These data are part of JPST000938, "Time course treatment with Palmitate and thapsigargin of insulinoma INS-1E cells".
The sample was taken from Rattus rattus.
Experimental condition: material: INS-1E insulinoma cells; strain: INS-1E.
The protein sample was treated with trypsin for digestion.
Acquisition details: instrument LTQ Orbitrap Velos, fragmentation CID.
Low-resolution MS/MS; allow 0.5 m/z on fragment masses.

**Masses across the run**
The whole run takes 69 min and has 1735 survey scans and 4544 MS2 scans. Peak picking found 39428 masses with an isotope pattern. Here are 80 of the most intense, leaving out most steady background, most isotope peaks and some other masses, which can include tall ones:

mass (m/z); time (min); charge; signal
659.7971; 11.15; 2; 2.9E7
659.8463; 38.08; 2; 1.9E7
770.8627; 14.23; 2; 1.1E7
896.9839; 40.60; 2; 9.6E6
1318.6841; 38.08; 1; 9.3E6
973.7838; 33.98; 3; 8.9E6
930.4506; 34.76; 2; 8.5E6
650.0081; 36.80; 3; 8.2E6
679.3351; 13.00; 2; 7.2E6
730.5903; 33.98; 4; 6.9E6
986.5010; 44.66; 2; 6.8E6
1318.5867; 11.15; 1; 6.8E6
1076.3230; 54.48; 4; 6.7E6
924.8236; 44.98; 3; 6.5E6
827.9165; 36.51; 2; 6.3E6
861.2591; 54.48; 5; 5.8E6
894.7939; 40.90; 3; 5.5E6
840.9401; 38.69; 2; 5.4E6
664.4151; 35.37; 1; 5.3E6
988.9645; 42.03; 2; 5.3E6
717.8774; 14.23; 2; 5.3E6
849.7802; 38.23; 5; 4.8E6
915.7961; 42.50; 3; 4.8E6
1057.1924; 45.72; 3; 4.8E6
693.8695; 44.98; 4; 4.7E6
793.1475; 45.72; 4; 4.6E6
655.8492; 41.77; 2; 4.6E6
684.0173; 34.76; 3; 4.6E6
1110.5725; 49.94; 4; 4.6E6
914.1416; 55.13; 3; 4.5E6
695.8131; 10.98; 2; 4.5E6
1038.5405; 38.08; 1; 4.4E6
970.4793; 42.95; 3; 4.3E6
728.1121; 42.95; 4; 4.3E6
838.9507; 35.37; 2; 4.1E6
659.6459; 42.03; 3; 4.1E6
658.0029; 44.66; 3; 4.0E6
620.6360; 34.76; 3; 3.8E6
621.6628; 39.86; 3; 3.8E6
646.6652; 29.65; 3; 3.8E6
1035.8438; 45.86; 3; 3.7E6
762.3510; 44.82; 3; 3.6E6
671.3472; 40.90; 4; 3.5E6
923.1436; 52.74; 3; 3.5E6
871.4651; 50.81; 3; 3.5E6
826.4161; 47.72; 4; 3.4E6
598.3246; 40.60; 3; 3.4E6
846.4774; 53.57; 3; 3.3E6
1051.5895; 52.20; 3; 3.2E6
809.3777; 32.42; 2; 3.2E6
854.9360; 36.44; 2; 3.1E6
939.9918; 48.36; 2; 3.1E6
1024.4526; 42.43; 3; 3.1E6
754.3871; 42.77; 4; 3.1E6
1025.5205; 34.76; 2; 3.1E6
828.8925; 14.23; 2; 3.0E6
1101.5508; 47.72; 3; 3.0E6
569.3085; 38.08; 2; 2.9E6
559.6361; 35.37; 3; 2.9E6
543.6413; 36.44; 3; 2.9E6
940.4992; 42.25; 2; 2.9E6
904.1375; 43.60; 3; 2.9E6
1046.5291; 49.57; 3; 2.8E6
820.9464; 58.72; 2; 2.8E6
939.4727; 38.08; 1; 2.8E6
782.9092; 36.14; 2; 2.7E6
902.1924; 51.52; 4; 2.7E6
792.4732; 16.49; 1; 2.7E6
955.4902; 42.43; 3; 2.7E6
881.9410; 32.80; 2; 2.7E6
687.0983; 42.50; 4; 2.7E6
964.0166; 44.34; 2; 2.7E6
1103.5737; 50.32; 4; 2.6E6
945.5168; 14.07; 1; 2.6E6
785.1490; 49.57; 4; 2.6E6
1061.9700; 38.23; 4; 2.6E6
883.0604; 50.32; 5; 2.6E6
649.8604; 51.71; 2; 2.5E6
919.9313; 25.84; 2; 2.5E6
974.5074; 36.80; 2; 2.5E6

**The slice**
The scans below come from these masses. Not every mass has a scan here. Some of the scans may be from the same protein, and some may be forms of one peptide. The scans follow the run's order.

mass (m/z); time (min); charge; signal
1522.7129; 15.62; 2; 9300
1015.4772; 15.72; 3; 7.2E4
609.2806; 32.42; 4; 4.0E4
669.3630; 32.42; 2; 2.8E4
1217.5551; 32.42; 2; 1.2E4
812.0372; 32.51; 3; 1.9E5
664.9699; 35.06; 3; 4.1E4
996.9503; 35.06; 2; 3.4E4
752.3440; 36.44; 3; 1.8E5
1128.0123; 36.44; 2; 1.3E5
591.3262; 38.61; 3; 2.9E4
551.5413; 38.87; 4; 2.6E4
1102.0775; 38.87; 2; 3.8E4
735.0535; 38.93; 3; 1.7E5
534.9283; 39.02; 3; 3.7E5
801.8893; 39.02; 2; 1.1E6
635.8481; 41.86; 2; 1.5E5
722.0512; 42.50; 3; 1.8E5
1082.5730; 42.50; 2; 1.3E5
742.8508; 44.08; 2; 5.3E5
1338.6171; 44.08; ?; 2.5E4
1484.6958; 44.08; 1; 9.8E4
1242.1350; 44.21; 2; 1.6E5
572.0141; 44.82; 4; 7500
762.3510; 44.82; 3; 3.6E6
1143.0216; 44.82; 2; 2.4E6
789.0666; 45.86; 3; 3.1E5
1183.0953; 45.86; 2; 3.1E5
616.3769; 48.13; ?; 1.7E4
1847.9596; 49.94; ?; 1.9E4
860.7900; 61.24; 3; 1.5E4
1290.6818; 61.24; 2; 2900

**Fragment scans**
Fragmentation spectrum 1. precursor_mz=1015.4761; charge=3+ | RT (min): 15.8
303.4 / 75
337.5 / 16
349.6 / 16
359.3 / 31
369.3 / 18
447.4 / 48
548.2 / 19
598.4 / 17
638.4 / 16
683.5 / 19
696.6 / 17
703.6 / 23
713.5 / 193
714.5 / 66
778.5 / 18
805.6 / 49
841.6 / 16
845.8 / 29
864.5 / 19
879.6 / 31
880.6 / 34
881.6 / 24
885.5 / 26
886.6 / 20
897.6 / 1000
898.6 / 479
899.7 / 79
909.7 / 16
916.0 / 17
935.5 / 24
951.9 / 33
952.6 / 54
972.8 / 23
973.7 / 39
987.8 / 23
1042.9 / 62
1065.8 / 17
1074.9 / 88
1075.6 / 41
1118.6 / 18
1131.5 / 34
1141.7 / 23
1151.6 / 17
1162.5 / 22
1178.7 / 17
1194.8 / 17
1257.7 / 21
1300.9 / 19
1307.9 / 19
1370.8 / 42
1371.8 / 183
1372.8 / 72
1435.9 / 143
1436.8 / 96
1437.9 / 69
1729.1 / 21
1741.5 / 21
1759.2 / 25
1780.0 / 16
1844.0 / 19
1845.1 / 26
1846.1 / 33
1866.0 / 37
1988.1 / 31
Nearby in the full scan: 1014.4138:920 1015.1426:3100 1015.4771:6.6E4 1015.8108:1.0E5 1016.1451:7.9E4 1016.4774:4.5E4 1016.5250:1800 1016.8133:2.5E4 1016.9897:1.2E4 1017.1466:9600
Annotated peaks:
303.4,y2 +QR
703.6,y6
897.6,y8 +PP
1141.7,y10 +ED
713.5,y13^2 +AGR
805.6,y15^2 +SP
447.4,b4
1074.9,b18^2
1371.8,b24^2
879.6,y8-18
880.6,y8-17
1866.0,y18-17
1435.9,b11 or b25^2
881.6,y8-17 M+1
898.6,y8 M+1
Rank 1: [+42.0106]-M[+15.9949]EAGPDAK[+304.2054]TGDSPAGREDPPAAEEQR
Estimated confidence: 0.90

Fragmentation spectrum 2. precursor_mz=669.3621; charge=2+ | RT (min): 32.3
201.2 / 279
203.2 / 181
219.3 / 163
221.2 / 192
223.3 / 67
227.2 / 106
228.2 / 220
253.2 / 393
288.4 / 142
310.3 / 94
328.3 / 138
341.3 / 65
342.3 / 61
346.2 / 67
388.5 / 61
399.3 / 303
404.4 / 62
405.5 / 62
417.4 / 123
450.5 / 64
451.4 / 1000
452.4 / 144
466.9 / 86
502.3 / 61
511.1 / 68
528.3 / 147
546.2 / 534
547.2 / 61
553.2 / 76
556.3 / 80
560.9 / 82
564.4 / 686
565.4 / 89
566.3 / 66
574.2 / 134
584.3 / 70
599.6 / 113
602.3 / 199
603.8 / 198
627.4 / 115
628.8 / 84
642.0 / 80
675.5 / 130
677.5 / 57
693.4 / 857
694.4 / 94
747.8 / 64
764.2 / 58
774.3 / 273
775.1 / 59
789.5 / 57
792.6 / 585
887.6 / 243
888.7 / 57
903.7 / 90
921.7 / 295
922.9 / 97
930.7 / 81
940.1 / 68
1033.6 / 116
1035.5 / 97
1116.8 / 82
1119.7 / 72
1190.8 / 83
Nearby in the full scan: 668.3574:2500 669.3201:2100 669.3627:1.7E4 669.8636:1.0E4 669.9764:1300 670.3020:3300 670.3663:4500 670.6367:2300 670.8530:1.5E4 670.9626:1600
Annotated peaks: no ion series assigned
Rank 1: no reliable match

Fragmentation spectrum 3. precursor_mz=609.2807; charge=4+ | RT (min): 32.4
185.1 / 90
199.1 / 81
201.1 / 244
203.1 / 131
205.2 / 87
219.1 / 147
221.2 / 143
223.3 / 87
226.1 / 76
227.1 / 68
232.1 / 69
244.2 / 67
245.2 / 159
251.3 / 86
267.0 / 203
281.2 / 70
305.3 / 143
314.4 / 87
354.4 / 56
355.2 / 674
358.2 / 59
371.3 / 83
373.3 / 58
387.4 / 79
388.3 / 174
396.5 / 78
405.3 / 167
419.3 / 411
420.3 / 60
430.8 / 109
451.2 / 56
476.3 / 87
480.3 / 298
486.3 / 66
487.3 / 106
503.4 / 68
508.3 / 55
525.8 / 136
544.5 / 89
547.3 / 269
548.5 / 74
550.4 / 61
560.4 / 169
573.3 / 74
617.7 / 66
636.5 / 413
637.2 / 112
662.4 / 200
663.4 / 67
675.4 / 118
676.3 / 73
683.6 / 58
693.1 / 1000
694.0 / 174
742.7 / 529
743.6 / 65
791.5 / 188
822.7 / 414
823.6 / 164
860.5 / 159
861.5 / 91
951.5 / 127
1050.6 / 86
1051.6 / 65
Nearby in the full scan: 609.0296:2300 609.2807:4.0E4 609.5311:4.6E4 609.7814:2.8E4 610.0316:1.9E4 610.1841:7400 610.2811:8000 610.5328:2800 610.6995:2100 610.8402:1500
Annotated peaks:
388.3,y3 +VNR
503.4,y4 +D
560.4,y5 +G
675.4,y6 +N[+0.9840]
544.5,y9^2 +HDC[+57.0215]
636.5,y11^2 +AL
693.1,y12^2 +I
822.7,y14^2 +C[+57.0215]V
419.3,b1 +[+304.2054]-N
547.3,b2 +Q
662.4,b3 +D
791.5,b4 +E
951.5,b5 +C[+57.0215]
1050.6,b6 +V
371.3,y3-17
486.3,y4-17
742.7,y13^2 or b10^2
420.3,b1 M+1
548.5,b2 M+1
663.4,b3 M+1
1051.6,b6 M+1
Rank 1: [+304.2054]-NQDEC[+57.0215]VIALHDC[+57.0215]N[+0.9840]GDVNR
Estimated confidence: 0.95

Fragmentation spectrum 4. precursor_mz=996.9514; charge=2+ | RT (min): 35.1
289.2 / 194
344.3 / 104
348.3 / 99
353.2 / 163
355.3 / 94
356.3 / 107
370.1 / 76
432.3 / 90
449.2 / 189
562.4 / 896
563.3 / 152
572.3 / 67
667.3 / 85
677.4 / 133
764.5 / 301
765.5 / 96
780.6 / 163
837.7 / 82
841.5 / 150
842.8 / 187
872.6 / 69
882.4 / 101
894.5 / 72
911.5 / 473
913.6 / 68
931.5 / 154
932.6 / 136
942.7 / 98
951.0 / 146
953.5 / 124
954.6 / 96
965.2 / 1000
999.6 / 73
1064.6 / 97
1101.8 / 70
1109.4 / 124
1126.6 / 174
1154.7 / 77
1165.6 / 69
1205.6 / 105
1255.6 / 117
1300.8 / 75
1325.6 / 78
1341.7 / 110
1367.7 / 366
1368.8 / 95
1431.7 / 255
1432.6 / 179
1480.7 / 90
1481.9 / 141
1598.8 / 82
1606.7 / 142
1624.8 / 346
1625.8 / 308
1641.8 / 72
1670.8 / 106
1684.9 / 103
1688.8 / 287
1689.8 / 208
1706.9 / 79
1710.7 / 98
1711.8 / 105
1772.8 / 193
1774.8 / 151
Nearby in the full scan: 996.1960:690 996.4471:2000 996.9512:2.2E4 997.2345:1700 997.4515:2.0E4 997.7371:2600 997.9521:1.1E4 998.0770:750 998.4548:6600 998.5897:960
Annotated peaks:
289.2,y3 +GGR
449.2,y4 +C[+57.0215]
562.4,y5 +I
677.4,y6 +D
764.5,y7 +S
911.5,y8 +F
780.6,y11^2 +EK[+304.2054]S
563.3,b4
1431.7,b9
432.3,y4-17
894.5,y8-17
1064.6,b6-18
872.6,b12-18^2
765.5,y7 M+1
1432.6,b9 M+1
Rank 1: [+42.0106]-M[+15.9949]EDEK[+304.2054]SFSDIC[+57.0215]GGR
Estimated confidence: 0.99

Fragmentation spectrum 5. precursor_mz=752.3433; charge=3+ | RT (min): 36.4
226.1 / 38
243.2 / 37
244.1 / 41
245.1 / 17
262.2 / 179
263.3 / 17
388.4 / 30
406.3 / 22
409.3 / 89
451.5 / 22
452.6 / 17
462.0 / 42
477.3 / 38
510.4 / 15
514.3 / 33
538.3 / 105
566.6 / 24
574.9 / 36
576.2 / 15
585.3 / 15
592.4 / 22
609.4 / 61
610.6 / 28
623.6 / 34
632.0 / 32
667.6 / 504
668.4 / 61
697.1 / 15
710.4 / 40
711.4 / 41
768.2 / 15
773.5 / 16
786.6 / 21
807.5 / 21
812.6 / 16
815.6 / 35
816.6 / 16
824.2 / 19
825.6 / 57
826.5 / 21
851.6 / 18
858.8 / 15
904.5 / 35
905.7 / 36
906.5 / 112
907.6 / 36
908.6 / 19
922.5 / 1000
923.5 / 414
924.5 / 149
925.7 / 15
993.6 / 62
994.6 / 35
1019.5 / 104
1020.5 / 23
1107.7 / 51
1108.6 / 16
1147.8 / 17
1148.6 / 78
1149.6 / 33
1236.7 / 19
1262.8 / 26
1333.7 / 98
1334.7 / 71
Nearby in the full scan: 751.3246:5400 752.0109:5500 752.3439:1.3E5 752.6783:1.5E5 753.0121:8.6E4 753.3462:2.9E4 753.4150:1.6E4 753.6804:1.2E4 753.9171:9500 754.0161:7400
Annotated peaks:
262.2,y2 +SR
409.3,y3 +F
538.3,y4 +E
609.4,y5 +A
710.4,y6 +T
825.6,y7 +D
922.5,y8 +P
462.0,y8^2
993.6,y9 +A
1107.7,y10 +N
1236.7,y11 +E
406.3,b1 +[+304.2054]-T
477.3,b2 +A
592.4,b3 +D
906.5,b6 +D[-18.0106]GC[+57.0215]
1019.5,b7 +L
1148.6,b8 +E
1262.8,b9 +N
632.0,b9^2
1333.7,b10 +A
667.6,b10^2
807.5,y7-18
904.5,y8-18
610.6,y5 M+1
826.5,y7 M+1
907.6,b6 M+1
923.5,y8 M+1
994.6,y9 M+1
1020.5,b7 M+1
1108.6,y10 M+1
1149.6,b8 M+1
1334.7,b10 M+1
Rank 1: [+304.2054]-TADD[-18.0106]GC[+57.0215]LENAPDTAEFSR
Estimated confidence: 0.60
Not ruled out: [+304.2054]-TAD[-18.0106]DGC[+57.0215]LENAPDTAEFSR - 0.20; anything else - 0.20
The fragments leave the site open.

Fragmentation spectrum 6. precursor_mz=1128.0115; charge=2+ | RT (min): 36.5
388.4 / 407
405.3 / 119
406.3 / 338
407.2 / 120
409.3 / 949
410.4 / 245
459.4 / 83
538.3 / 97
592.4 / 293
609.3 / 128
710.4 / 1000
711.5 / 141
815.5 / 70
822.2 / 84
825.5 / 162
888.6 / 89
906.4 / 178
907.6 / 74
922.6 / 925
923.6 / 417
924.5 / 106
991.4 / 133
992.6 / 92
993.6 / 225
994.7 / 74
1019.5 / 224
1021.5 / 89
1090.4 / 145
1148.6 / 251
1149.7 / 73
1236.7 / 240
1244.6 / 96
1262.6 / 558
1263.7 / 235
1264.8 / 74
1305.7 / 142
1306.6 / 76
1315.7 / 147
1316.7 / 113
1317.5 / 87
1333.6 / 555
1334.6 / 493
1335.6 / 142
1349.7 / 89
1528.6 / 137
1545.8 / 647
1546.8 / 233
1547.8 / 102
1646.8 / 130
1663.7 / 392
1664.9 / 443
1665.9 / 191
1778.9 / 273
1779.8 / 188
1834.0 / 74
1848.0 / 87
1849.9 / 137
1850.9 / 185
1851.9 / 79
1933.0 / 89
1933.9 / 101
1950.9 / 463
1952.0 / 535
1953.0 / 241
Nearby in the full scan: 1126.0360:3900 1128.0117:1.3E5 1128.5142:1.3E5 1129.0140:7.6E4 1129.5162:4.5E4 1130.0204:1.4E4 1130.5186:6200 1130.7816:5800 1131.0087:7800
Annotated peaks:
409.3,y3 +FSR
538.3,y4 +E
609.3,y5 +A
710.4,y6 +T
825.5,y7 +D
922.6,y8 +P
993.6,y9 +A
1236.7,y11 +EN
1349.7,y12 +L
1663.7,y15 +D[-18.0106]GC[+57.0215]
1778.9,y16 +D
1849.9,y17 +A
406.3,b1 +[+304.2054]-T
592.4,b3 +AD
906.4,b6 +D[-18.0106]GC[+57.0215]
1019.5,b7 +L
1148.6,b8 +E
1262.6,b9 +N
1333.6,b10 +A
1545.8,b12 +PD
1646.8,b13 +T
459.4,b2-18
888.6,b6-18
1244.6,b9-18
1315.7,b10-18
1528.6,b12-17
991.4,a7
1305.7,a10
407.2,b1 M+1
410.4,y3 M+1
711.5,y6 M+1
907.6,b6 M+1
923.6,y8 M+1
994.7,y9 M+1
1149.7,b8 M+1
1263.7,b9 M+1
1334.6,b10 M+1
1546.8,b12 M+1
1664.9,y15 M+1
1779.8,y16 M+1
1850.9,y17 M+1
Rank 1: [+304.2054]-TADD[-18.0106]GC[+57.0215]LENAPDTAEFSR
Estimated confidence: 0.85
Not ruled out: anything else - 0.15

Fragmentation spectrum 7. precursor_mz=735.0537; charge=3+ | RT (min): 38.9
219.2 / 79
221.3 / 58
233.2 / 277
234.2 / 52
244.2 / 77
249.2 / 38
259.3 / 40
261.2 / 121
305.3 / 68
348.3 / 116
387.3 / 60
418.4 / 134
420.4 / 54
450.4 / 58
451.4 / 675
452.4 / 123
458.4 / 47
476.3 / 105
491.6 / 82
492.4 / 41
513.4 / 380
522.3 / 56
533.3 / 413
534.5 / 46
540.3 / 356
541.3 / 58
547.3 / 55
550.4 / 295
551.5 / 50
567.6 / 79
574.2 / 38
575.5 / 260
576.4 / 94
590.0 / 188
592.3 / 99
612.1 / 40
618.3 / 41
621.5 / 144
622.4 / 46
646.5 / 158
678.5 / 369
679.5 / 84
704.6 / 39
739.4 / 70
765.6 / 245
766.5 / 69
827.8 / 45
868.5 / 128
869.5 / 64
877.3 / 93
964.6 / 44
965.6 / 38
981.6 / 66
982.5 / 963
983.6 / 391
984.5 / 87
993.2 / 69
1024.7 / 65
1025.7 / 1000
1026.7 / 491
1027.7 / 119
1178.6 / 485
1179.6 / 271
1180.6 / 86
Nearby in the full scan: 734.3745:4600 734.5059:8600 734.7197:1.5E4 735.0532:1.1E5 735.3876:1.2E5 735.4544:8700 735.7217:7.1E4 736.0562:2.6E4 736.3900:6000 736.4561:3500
Annotated peaks:
451.4,y1 +K[+304.2054]
550.4,y2 +V
621.5,y3 +A
678.5,y4 +G
765.6,y5 +S
1025.7,y7 +PY
513.4,y7^2
420.4,b1 +[+304.2054]-D
592.3,b3 +GD
739.4,b4 +F
868.5,b5 +E
982.5,b6 +N
540.3,b7^2 +P
1178.6,b8 +V
590.0,b8^2
877.3,b14^2
964.6,b6-18
452.4,y1 M+1
551.5,y2 M+1
622.4,y3 M+1
679.5,y4 M+1
766.5,y5 M+1
869.5,b5 M+1
983.6,b6 M+1
1026.7,y7 M+1
1179.6,b8 M+1
Rank 1: [+304.2054]-DGDFENPVPYSGAVK[+304.2054]
Estimated confidence: 0.99

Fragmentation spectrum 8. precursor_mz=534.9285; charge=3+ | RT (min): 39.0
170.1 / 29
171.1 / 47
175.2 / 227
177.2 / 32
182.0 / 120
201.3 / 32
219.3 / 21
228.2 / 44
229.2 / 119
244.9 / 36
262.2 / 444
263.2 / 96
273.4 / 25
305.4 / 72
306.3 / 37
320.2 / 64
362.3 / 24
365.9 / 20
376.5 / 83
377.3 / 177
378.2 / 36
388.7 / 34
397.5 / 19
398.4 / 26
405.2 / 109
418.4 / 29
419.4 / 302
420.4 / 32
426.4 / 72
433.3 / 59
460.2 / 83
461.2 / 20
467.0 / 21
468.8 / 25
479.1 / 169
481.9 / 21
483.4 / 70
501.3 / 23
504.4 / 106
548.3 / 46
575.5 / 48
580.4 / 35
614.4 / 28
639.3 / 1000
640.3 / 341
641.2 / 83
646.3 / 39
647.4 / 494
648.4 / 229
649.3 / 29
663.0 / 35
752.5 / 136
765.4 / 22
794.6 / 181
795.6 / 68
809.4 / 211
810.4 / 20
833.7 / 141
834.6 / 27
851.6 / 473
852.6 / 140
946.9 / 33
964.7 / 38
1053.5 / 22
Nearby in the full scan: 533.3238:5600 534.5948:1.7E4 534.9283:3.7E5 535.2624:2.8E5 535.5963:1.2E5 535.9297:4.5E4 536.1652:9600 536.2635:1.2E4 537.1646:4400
Annotated peaks:
175.2,y1 +R
262.2,y2 +S
377.3,y3 +D
639.3,y5 +DM[+15.9949]
320.2,y5^2
752.5,y6 +I
809.4,y7 +G
405.2,y7^2
479.1,y8^2 +F
419.4,b1 +[+304.2054]-N
647.4,b3 +LD
794.6,b4 +F
851.6,b5 +G
426.4,b5^2
964.7,b6 +I
833.7,b5-18
504.4,a2
378.2,y3 M+1
420.4,b1 M+1
640.3,y5 M+1
648.4,b3 M+1
795.6,b4 M+1
810.4,y7 M+1
834.6,b5-18 M+1
852.6,b5 M+1
Rank 1: [+304.2054]-NLDFGIDM[+15.9949]DSR
Estimated confidence: 0.99

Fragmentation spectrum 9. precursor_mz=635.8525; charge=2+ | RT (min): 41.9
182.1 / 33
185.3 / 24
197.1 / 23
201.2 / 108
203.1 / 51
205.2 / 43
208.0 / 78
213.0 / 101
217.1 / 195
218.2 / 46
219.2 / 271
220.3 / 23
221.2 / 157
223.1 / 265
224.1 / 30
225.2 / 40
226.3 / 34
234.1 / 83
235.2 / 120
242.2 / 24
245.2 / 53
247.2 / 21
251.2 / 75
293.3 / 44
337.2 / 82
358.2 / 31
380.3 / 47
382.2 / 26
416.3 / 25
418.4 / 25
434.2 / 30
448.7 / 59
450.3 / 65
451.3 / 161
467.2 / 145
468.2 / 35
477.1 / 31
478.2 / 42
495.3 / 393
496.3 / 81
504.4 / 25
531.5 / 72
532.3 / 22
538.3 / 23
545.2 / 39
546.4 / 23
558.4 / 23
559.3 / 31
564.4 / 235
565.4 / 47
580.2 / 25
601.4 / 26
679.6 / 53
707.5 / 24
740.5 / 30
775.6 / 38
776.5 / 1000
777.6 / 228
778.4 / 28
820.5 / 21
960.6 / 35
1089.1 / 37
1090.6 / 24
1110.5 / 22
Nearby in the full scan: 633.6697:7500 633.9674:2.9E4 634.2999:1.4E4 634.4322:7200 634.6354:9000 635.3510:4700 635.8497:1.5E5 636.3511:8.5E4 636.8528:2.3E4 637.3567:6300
Annotated peaks: no ion series assigned
Rank 1: unknown

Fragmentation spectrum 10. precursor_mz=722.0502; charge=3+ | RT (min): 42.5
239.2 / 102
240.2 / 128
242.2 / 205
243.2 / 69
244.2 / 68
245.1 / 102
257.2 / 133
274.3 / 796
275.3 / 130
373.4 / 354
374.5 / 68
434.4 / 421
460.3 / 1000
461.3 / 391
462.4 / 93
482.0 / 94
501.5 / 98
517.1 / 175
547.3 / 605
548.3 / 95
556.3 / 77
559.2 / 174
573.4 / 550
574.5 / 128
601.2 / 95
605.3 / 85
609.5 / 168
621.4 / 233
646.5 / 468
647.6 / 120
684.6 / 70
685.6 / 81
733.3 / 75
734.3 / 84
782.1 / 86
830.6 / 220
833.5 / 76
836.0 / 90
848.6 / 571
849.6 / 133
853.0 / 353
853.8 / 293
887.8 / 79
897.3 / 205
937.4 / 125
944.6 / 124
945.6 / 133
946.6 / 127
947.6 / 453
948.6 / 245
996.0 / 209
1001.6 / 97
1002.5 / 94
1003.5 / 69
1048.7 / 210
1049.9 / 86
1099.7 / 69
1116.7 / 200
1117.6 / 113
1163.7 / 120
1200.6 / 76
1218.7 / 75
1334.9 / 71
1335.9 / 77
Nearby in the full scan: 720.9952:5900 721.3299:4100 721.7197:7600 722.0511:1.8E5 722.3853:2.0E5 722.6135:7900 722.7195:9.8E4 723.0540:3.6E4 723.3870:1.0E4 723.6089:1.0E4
Annotated peaks:
274.3,y2 +VR
373.4,y3 +V
460.3,y4 +S
573.4,y5 +L
830.6,y7 +EQ
944.6,y8 +N
1001.6,y9 +G
501.5,y9^2
1116.7,y10 +D
559.2,y10^2
609.5,y11^2 +T
434.4,b1 +[+304.2054]-E
646.5,b3 +IV
848.6,b5 +SD
947.6,b6 +V
1048.7,b7 +T
1163.7,b8 +D
1334.9,b10 +GN
853.0,b13^2 +EQL
996.0,b16^2 +SVV
257.2,y2-17
684.6,y6-17
1200.6,y11-17
374.5,y3 M+1
461.3,y4 M+1
574.5,y5 M+1
647.6,b3 M+1
849.6,b5 M+1
948.6,b6 M+1
1049.9,b7 M+1
1117.6,y10 M+1
Rank 1: [+304.2054]-EIVSDVTDGNEQLSVVR
Estimated confidence: 0.99

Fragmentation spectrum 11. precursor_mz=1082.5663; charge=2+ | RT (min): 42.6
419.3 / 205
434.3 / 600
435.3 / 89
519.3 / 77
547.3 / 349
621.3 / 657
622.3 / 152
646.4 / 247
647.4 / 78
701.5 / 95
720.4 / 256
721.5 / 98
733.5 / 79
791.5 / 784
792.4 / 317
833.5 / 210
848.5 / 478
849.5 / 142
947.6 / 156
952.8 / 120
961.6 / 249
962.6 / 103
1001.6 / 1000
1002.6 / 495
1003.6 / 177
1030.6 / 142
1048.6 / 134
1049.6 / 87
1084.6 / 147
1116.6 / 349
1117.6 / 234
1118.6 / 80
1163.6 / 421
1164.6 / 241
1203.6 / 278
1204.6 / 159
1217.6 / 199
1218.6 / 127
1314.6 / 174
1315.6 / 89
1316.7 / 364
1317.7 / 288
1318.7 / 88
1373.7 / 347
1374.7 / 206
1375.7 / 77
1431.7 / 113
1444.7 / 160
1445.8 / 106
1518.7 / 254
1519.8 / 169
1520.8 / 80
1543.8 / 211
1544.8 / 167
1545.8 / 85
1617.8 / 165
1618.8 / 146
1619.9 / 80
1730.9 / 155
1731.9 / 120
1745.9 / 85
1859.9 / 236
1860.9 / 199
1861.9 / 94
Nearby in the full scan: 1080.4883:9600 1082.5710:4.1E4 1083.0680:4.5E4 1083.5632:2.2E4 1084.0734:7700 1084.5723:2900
The same neutral mass as scan 10, at another charge and at about the same time. The peaks in common include that scan's b1, b3, b5, b6, b7, b8, y9 and y10.
Annotated peaks:
701.5,y6
1001.6,y9 +GNE
1116.6,y10 +D
1217.6,y11 +T
1316.7,y12 +V
1431.7,y13 +D
1518.7,y14 +S
1617.8,y15 +V
1730.9,y16 +I
434.3,b1 +[+304.2054]-E
547.3,b2 +I
646.4,b3 +V
733.5,b4 +S
848.5,b5 +D
947.6,b6 +V
1048.6,b7 +T
1163.6,b8 +D
1030.6,b7-18
519.3,a2
435.3,b1 M+1
647.4,b3 M+1
849.5,b5 M+1
1002.6,y9 M+1
1049.6,b7 M+1
1117.6,y10 M+1
1164.6,b8 M+1
1218.6,y11 M+1
1519.8,y14 M+1
1618.8,y15 M+1
1731.9,y16 M+1
Rank 1: [+304.2054]-EIVSDVTDGNEQLSVVR
Estimated confidence: 0.90

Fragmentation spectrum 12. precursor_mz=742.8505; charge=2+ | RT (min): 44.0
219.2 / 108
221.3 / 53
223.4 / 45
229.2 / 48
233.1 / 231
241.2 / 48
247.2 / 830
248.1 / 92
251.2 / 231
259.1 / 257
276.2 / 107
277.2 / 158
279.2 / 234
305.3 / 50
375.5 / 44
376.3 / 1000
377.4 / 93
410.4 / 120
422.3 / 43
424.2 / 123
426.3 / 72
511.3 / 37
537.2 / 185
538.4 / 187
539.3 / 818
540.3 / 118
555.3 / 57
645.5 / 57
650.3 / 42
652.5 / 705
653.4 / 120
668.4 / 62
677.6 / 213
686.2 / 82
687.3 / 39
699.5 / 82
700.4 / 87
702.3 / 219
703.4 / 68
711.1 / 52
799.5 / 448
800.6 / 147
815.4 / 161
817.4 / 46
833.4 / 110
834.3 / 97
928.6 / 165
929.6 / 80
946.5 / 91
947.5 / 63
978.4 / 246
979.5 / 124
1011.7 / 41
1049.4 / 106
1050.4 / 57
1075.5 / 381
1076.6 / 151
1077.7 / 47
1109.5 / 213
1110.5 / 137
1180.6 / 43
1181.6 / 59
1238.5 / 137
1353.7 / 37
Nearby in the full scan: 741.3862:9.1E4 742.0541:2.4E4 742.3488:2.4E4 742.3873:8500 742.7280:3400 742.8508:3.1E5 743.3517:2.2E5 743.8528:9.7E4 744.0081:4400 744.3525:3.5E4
Annotated peaks:
247.2,y2 +DI
410.4,y3 +Y
686.2,y5 +EM[+15.9949]
833.4,y6 +M[+15.9949]
946.5,y7 +L
1109.5,y8 +Y
376.3,b1 +[+304.2054]-A
539.3,b2 +Y
652.5,b3 +L
799.5,b4 +M[+15.9949]
928.6,b5 +E
1075.5,b6 +M[+15.9949]
1238.5,b7 +Y
1353.7,b8 +D
229.2,y2-18
668.4,y5-18
815.4,y6-18
511.3,a2
377.4,b1 M+1
540.3,b2 M+1
653.4,b3 M+1
687.3,y5 M+1
800.6,b4 M+1
929.6,b5 M+1
947.5,y7 M+1
1076.6,b6 M+1
1110.5,y8 M+1
Rank 1: [+304.2054]-AYLM[+15.9949]EM[+15.9949]YDI
Estimated confidence: 0.99

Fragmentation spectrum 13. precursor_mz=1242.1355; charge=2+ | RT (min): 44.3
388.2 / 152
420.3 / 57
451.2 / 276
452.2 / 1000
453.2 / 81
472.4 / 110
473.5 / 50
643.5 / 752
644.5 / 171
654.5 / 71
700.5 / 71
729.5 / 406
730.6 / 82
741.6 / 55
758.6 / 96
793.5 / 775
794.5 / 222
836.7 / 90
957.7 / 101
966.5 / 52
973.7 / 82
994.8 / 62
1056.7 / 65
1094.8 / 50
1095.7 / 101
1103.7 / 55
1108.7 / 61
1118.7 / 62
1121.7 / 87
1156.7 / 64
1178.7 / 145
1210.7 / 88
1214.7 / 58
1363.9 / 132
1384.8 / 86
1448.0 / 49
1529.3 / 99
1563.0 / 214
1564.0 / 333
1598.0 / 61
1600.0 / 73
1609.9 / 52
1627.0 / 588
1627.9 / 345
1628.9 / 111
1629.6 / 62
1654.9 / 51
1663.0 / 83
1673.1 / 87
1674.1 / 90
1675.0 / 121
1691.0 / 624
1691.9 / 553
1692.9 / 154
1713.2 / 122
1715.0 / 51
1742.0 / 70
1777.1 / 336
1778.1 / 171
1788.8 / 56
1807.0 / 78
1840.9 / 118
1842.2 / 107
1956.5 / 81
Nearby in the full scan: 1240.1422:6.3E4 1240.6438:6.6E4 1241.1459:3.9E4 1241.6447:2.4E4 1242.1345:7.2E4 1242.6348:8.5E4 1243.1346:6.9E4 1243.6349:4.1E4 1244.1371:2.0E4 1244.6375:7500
Annotated peaks:
472.4,y4
643.5,y6 +GN
758.6,y7 +D
973.7,y9 +TN
1691.0,y16
452.2,b1 +[+304.2054]-M[+15.9949]
793.5,b4 +LLD
1840.9,b14
741.6,y7-17
1788.8,y17-17
453.2,b1 M+1
644.5,y6 M+1
794.5,b4 M+1
1691.9,y16 M+1
Rank 1: [+304.2054]-M[+15.9949]LLDPMGGIVM[+31.9898]TNDGNAILR
Estimated confidence: 0.30
Not ruled out: [+304.2054]-M[+15.9949]LLDPM[+31.9898]GGIVMTNDGNAILR - 0.05; anything else - 0.65
The fragments leave the site open.

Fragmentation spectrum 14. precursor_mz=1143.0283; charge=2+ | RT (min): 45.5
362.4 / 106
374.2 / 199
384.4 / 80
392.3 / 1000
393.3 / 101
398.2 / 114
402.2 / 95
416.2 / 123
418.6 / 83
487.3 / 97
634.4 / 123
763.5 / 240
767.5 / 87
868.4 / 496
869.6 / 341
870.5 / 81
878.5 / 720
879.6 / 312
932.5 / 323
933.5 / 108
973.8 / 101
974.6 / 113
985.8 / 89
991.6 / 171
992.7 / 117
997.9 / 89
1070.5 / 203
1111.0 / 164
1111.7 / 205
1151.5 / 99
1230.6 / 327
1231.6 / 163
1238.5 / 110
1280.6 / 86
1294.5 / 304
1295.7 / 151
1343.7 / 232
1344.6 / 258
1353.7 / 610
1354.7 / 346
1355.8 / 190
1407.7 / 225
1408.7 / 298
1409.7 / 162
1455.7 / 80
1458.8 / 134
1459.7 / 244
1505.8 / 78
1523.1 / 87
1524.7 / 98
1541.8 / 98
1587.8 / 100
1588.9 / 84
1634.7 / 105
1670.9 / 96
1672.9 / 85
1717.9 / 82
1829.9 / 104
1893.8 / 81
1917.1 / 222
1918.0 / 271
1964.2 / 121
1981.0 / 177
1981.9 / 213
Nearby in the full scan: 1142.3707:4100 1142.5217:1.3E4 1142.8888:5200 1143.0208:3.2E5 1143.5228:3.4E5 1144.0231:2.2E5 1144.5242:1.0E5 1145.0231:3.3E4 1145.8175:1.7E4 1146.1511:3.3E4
Annotated peaks:
932.5,y7
1294.5,y10 +C[+57.0215]SD
1407.7,y11 +I
1893.8,y15
392.3,b1 +[+304.2054]-S
634.4,b3 +LE
763.5,b4 +E
878.5,b5 +D
991.6,b6 +I
1353.7,b9 +C[+57.0215]SD
1541.8,b11 +TS
1505.8,y12-17
1634.7,y13-17
487.3,b2-18
1670.9,b12-18
393.3,b1 M+1
879.6,b5 M+1
933.5,y7 M+1
992.7,b6 M+1
1295.7,y10 M+1
1354.7,b9 M+1
Rank 1: [+304.2054]-SLEEDIC[+57.0215]SDTSFM[+15.9949]FQR
Estimated confidence: 0.90

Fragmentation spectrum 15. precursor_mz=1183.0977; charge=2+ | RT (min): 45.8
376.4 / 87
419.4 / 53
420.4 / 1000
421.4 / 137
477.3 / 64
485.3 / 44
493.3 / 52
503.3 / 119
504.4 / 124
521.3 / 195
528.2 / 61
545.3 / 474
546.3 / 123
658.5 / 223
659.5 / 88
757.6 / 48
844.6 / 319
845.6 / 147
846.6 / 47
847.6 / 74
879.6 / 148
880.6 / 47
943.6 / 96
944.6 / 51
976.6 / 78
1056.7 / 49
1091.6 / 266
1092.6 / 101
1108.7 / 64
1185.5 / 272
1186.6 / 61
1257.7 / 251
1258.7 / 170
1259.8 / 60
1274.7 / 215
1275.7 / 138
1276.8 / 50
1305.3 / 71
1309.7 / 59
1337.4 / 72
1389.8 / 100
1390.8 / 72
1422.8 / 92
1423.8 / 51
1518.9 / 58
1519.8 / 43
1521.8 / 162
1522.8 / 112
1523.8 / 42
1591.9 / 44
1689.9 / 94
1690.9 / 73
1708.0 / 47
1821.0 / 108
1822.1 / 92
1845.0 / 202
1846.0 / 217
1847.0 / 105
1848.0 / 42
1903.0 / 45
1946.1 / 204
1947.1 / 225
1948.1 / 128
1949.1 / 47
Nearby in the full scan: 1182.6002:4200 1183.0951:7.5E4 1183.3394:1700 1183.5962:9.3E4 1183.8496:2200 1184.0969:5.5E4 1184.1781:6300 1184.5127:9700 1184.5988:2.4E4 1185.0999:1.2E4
Annotated peaks:
545.3,y5
658.5,y6 +L
757.6,y7 +V
844.6,y8 +S
943.6,y9 +V
1056.7,y10 +L
1274.7,y11 +W[+31.9898]
1389.8,y12 +D
1518.9,y13 +E
1845.0,y16 +PTQ
1946.1,y17 +T
420.4,b1 +[+304.2054]-D
521.3,b2 +T
847.6,b5 +PTQ
976.6,b6 +E
1091.6,b7 +D
1309.7,b8 +W[+31.9898]
1422.8,b9 +L
1521.8,b10 +V
1708.0,b12 +SV
1821.0,b13 +L
1257.7,y11-17
503.3,b2-18
504.4,b2-17
1591.9,b11-17
1689.9,b12-18
493.3,a2
421.4,b1 M+1
546.3,y5 M+1
659.5,y6 M+1
845.6,y8 M+1
944.6,y9 M+1
1092.6,b7 M+1
1258.7,y11-17 M+1
1275.7,y11 M+1
1390.8,y12 M+1
1423.8,b9 M+1
1519.8,y13 M+1
1522.8,b10 M+1
1822.1,b13 M+1
1846.0,y16 M+1
1947.1,y17 M+1
Rank 1: [+304.2054]-DTPTQEDW[+31.9898]LVSVLPEGSR
Estimated confidence: 0.90

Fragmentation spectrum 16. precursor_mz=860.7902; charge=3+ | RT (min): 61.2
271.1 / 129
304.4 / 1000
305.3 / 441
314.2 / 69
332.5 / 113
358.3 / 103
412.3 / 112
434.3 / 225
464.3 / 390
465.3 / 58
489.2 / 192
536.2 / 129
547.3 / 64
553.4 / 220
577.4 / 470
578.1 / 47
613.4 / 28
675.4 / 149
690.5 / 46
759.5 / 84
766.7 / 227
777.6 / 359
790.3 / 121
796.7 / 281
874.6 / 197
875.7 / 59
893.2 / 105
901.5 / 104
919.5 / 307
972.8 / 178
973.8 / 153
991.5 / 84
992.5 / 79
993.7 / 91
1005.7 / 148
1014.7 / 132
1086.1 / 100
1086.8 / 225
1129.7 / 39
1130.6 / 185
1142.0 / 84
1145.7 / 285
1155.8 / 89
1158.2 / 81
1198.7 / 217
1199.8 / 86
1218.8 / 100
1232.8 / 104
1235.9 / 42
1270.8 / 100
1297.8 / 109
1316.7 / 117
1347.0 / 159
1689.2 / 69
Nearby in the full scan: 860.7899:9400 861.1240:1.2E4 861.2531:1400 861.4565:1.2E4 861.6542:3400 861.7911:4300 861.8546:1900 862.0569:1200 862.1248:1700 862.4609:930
Annotated peaks:
304.4,y2 +ER
464.3,y3 +C[+57.0215]
577.4,y4 +L
690.5,y5 +L
777.6,y6 +S
991.5,y8 +VD
1235.9,y10 +DE
434.3,b1 +[+304.2054]-E
547.3,b2 +L
675.4,b3 +Q
972.8,b6 +PSI
1232.8,b8 +IF
1689.2,b12
759.5,y6-18
874.6,y7-18
993.7,b15-18^2
465.3,y3 M+1
875.7,y7-18 M+1
Rank 1: [+304.2054]-ELQPSIIFIDEVDSLLC[+57.0215]ER
Estimated confidence: 0.99

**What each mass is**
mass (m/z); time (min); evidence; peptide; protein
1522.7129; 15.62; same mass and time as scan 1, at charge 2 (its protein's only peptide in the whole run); [+42.0106]-M[+15.9949]EAGPDAK[+304.2054]TGDSPAGREDPPAAEEQR; Prrt1b (rests on one peptide)
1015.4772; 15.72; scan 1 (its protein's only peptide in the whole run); [+42.0106]-M[+15.9949]EAGPDAK[+304.2054]TGDSPAGREDPPAAEEQR; Prrt1b (rests on one peptide)
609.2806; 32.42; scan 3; [+304.2054]-NQDEC[+57.0215]VIALHDC[+57.0215]N[+0.9840]GDVNR; Ubap2l
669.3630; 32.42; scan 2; no label; -
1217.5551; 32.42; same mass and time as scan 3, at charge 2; [+304.2054]-NQDEC[+57.0215]VIALHDC[+57.0215]N[+0.9840]GDVNR; Ubap2l
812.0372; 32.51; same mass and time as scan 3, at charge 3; [+304.2054]-NQDEC[+57.0215]VIALHDC[+57.0215]N[+0.9840]GDVNR; Ubap2l
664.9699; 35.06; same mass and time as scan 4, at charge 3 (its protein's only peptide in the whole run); [+42.0106]-M[+15.9949]EDEK[+304.2054]SFSDIC[+57.0215]GGR; Pigh (rests on one peptide)
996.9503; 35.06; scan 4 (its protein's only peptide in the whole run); [+42.0106]-M[+15.9949]EDEK[+304.2054]SFSDIC[+57.0215]GGR; Pigh (rests on one peptide)
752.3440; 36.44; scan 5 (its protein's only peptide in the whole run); [+304.2054]-TADD[-18.0106]GC[+57.0215]LENAPDTAEFSR (uncertain); Scg5, if the peptide is right (rests on one peptide)
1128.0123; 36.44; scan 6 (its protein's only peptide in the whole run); [+304.2054]-TADD[-18.0106]GC[+57.0215]LENAPDTAEFSR; Scg5 (rests on one peptide)
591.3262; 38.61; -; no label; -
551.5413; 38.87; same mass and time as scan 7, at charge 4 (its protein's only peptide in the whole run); [+304.2054]-DGDFENPVPYSGAVK[+304.2054]; Erp29 (rests on one peptide)
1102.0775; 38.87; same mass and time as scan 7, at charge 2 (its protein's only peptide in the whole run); [+304.2054]-DGDFENPVPYSGAVK[+304.2054]; Erp29 (rests on one peptide)
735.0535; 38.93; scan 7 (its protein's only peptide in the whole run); [+304.2054]-DGDFENPVPYSGAVK[+304.2054]; Erp29 (rests on one peptide)
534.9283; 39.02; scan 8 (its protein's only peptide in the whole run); [+304.2054]-NLDFGIDM[+15.9949]DSR; Abcf1 (rests on one peptide)
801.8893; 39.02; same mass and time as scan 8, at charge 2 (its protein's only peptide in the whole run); [+304.2054]-NLDFGIDM[+15.9949]DSR; Abcf1 (rests on one peptide)
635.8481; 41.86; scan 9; no label; -
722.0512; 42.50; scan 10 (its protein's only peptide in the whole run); [+304.2054]-EIVSDVTDGNEQLSVVR; Eml3 (rests on one peptide)
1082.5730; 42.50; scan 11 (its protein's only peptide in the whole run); [+304.2054]-EIVSDVTDGNEQLSVVR; Eml3 (rests on one peptide)
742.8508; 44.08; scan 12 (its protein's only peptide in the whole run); [+304.2054]-AYLM[+15.9949]EM[+15.9949]YDI; Skap2 (rests on one peptide)
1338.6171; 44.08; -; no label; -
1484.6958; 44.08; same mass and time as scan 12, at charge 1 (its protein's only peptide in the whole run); [+304.2054]-AYLM[+15.9949]EM[+15.9949]YDI; Skap2 (rests on one peptide)
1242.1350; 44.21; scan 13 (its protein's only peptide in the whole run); [+304.2054]-M[+15.9949]LLDPMGGIVM[+31.9898]TNDGNAILR (only a guess); Cct3, if the peptide is right (rests on one peptide)
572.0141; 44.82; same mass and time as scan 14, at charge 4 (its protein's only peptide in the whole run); [+304.2054]-SLEEDIC[+57.0215]SDTSFM[+15.9949]FQR; Anxa4 (rests on one peptide)
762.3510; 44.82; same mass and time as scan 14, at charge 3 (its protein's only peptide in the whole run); [+304.2054]-SLEEDIC[+57.0215]SDTSFM[+15.9949]FQR; Anxa4 (rests on one peptide)
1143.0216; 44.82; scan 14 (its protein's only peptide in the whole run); [+304.2054]-SLEEDIC[+57.0215]SDTSFM[+15.9949]FQR; Anxa4 (rests on one peptide)
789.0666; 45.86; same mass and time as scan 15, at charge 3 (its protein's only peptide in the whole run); [+304.2054]-DTPTQEDW[+31.9898]LVSVLPEGSR; Xpnpep1 (rests on one peptide)
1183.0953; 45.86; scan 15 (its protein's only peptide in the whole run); [+304.2054]-DTPTQEDW[+31.9898]LVSVLPEGSR; Xpnpep1 (rests on one peptide)
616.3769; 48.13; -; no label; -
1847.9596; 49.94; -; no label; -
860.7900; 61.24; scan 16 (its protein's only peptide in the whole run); [+304.2054]-ELQPSIIFIDEVDSLLC[+57.0215]ER; Spast (rests on one peptide)
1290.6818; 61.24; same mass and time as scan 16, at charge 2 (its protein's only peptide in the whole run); [+304.2054]-ELQPSIIFIDEVDSLLC[+57.0215]ER; Spast (rests on one peptide)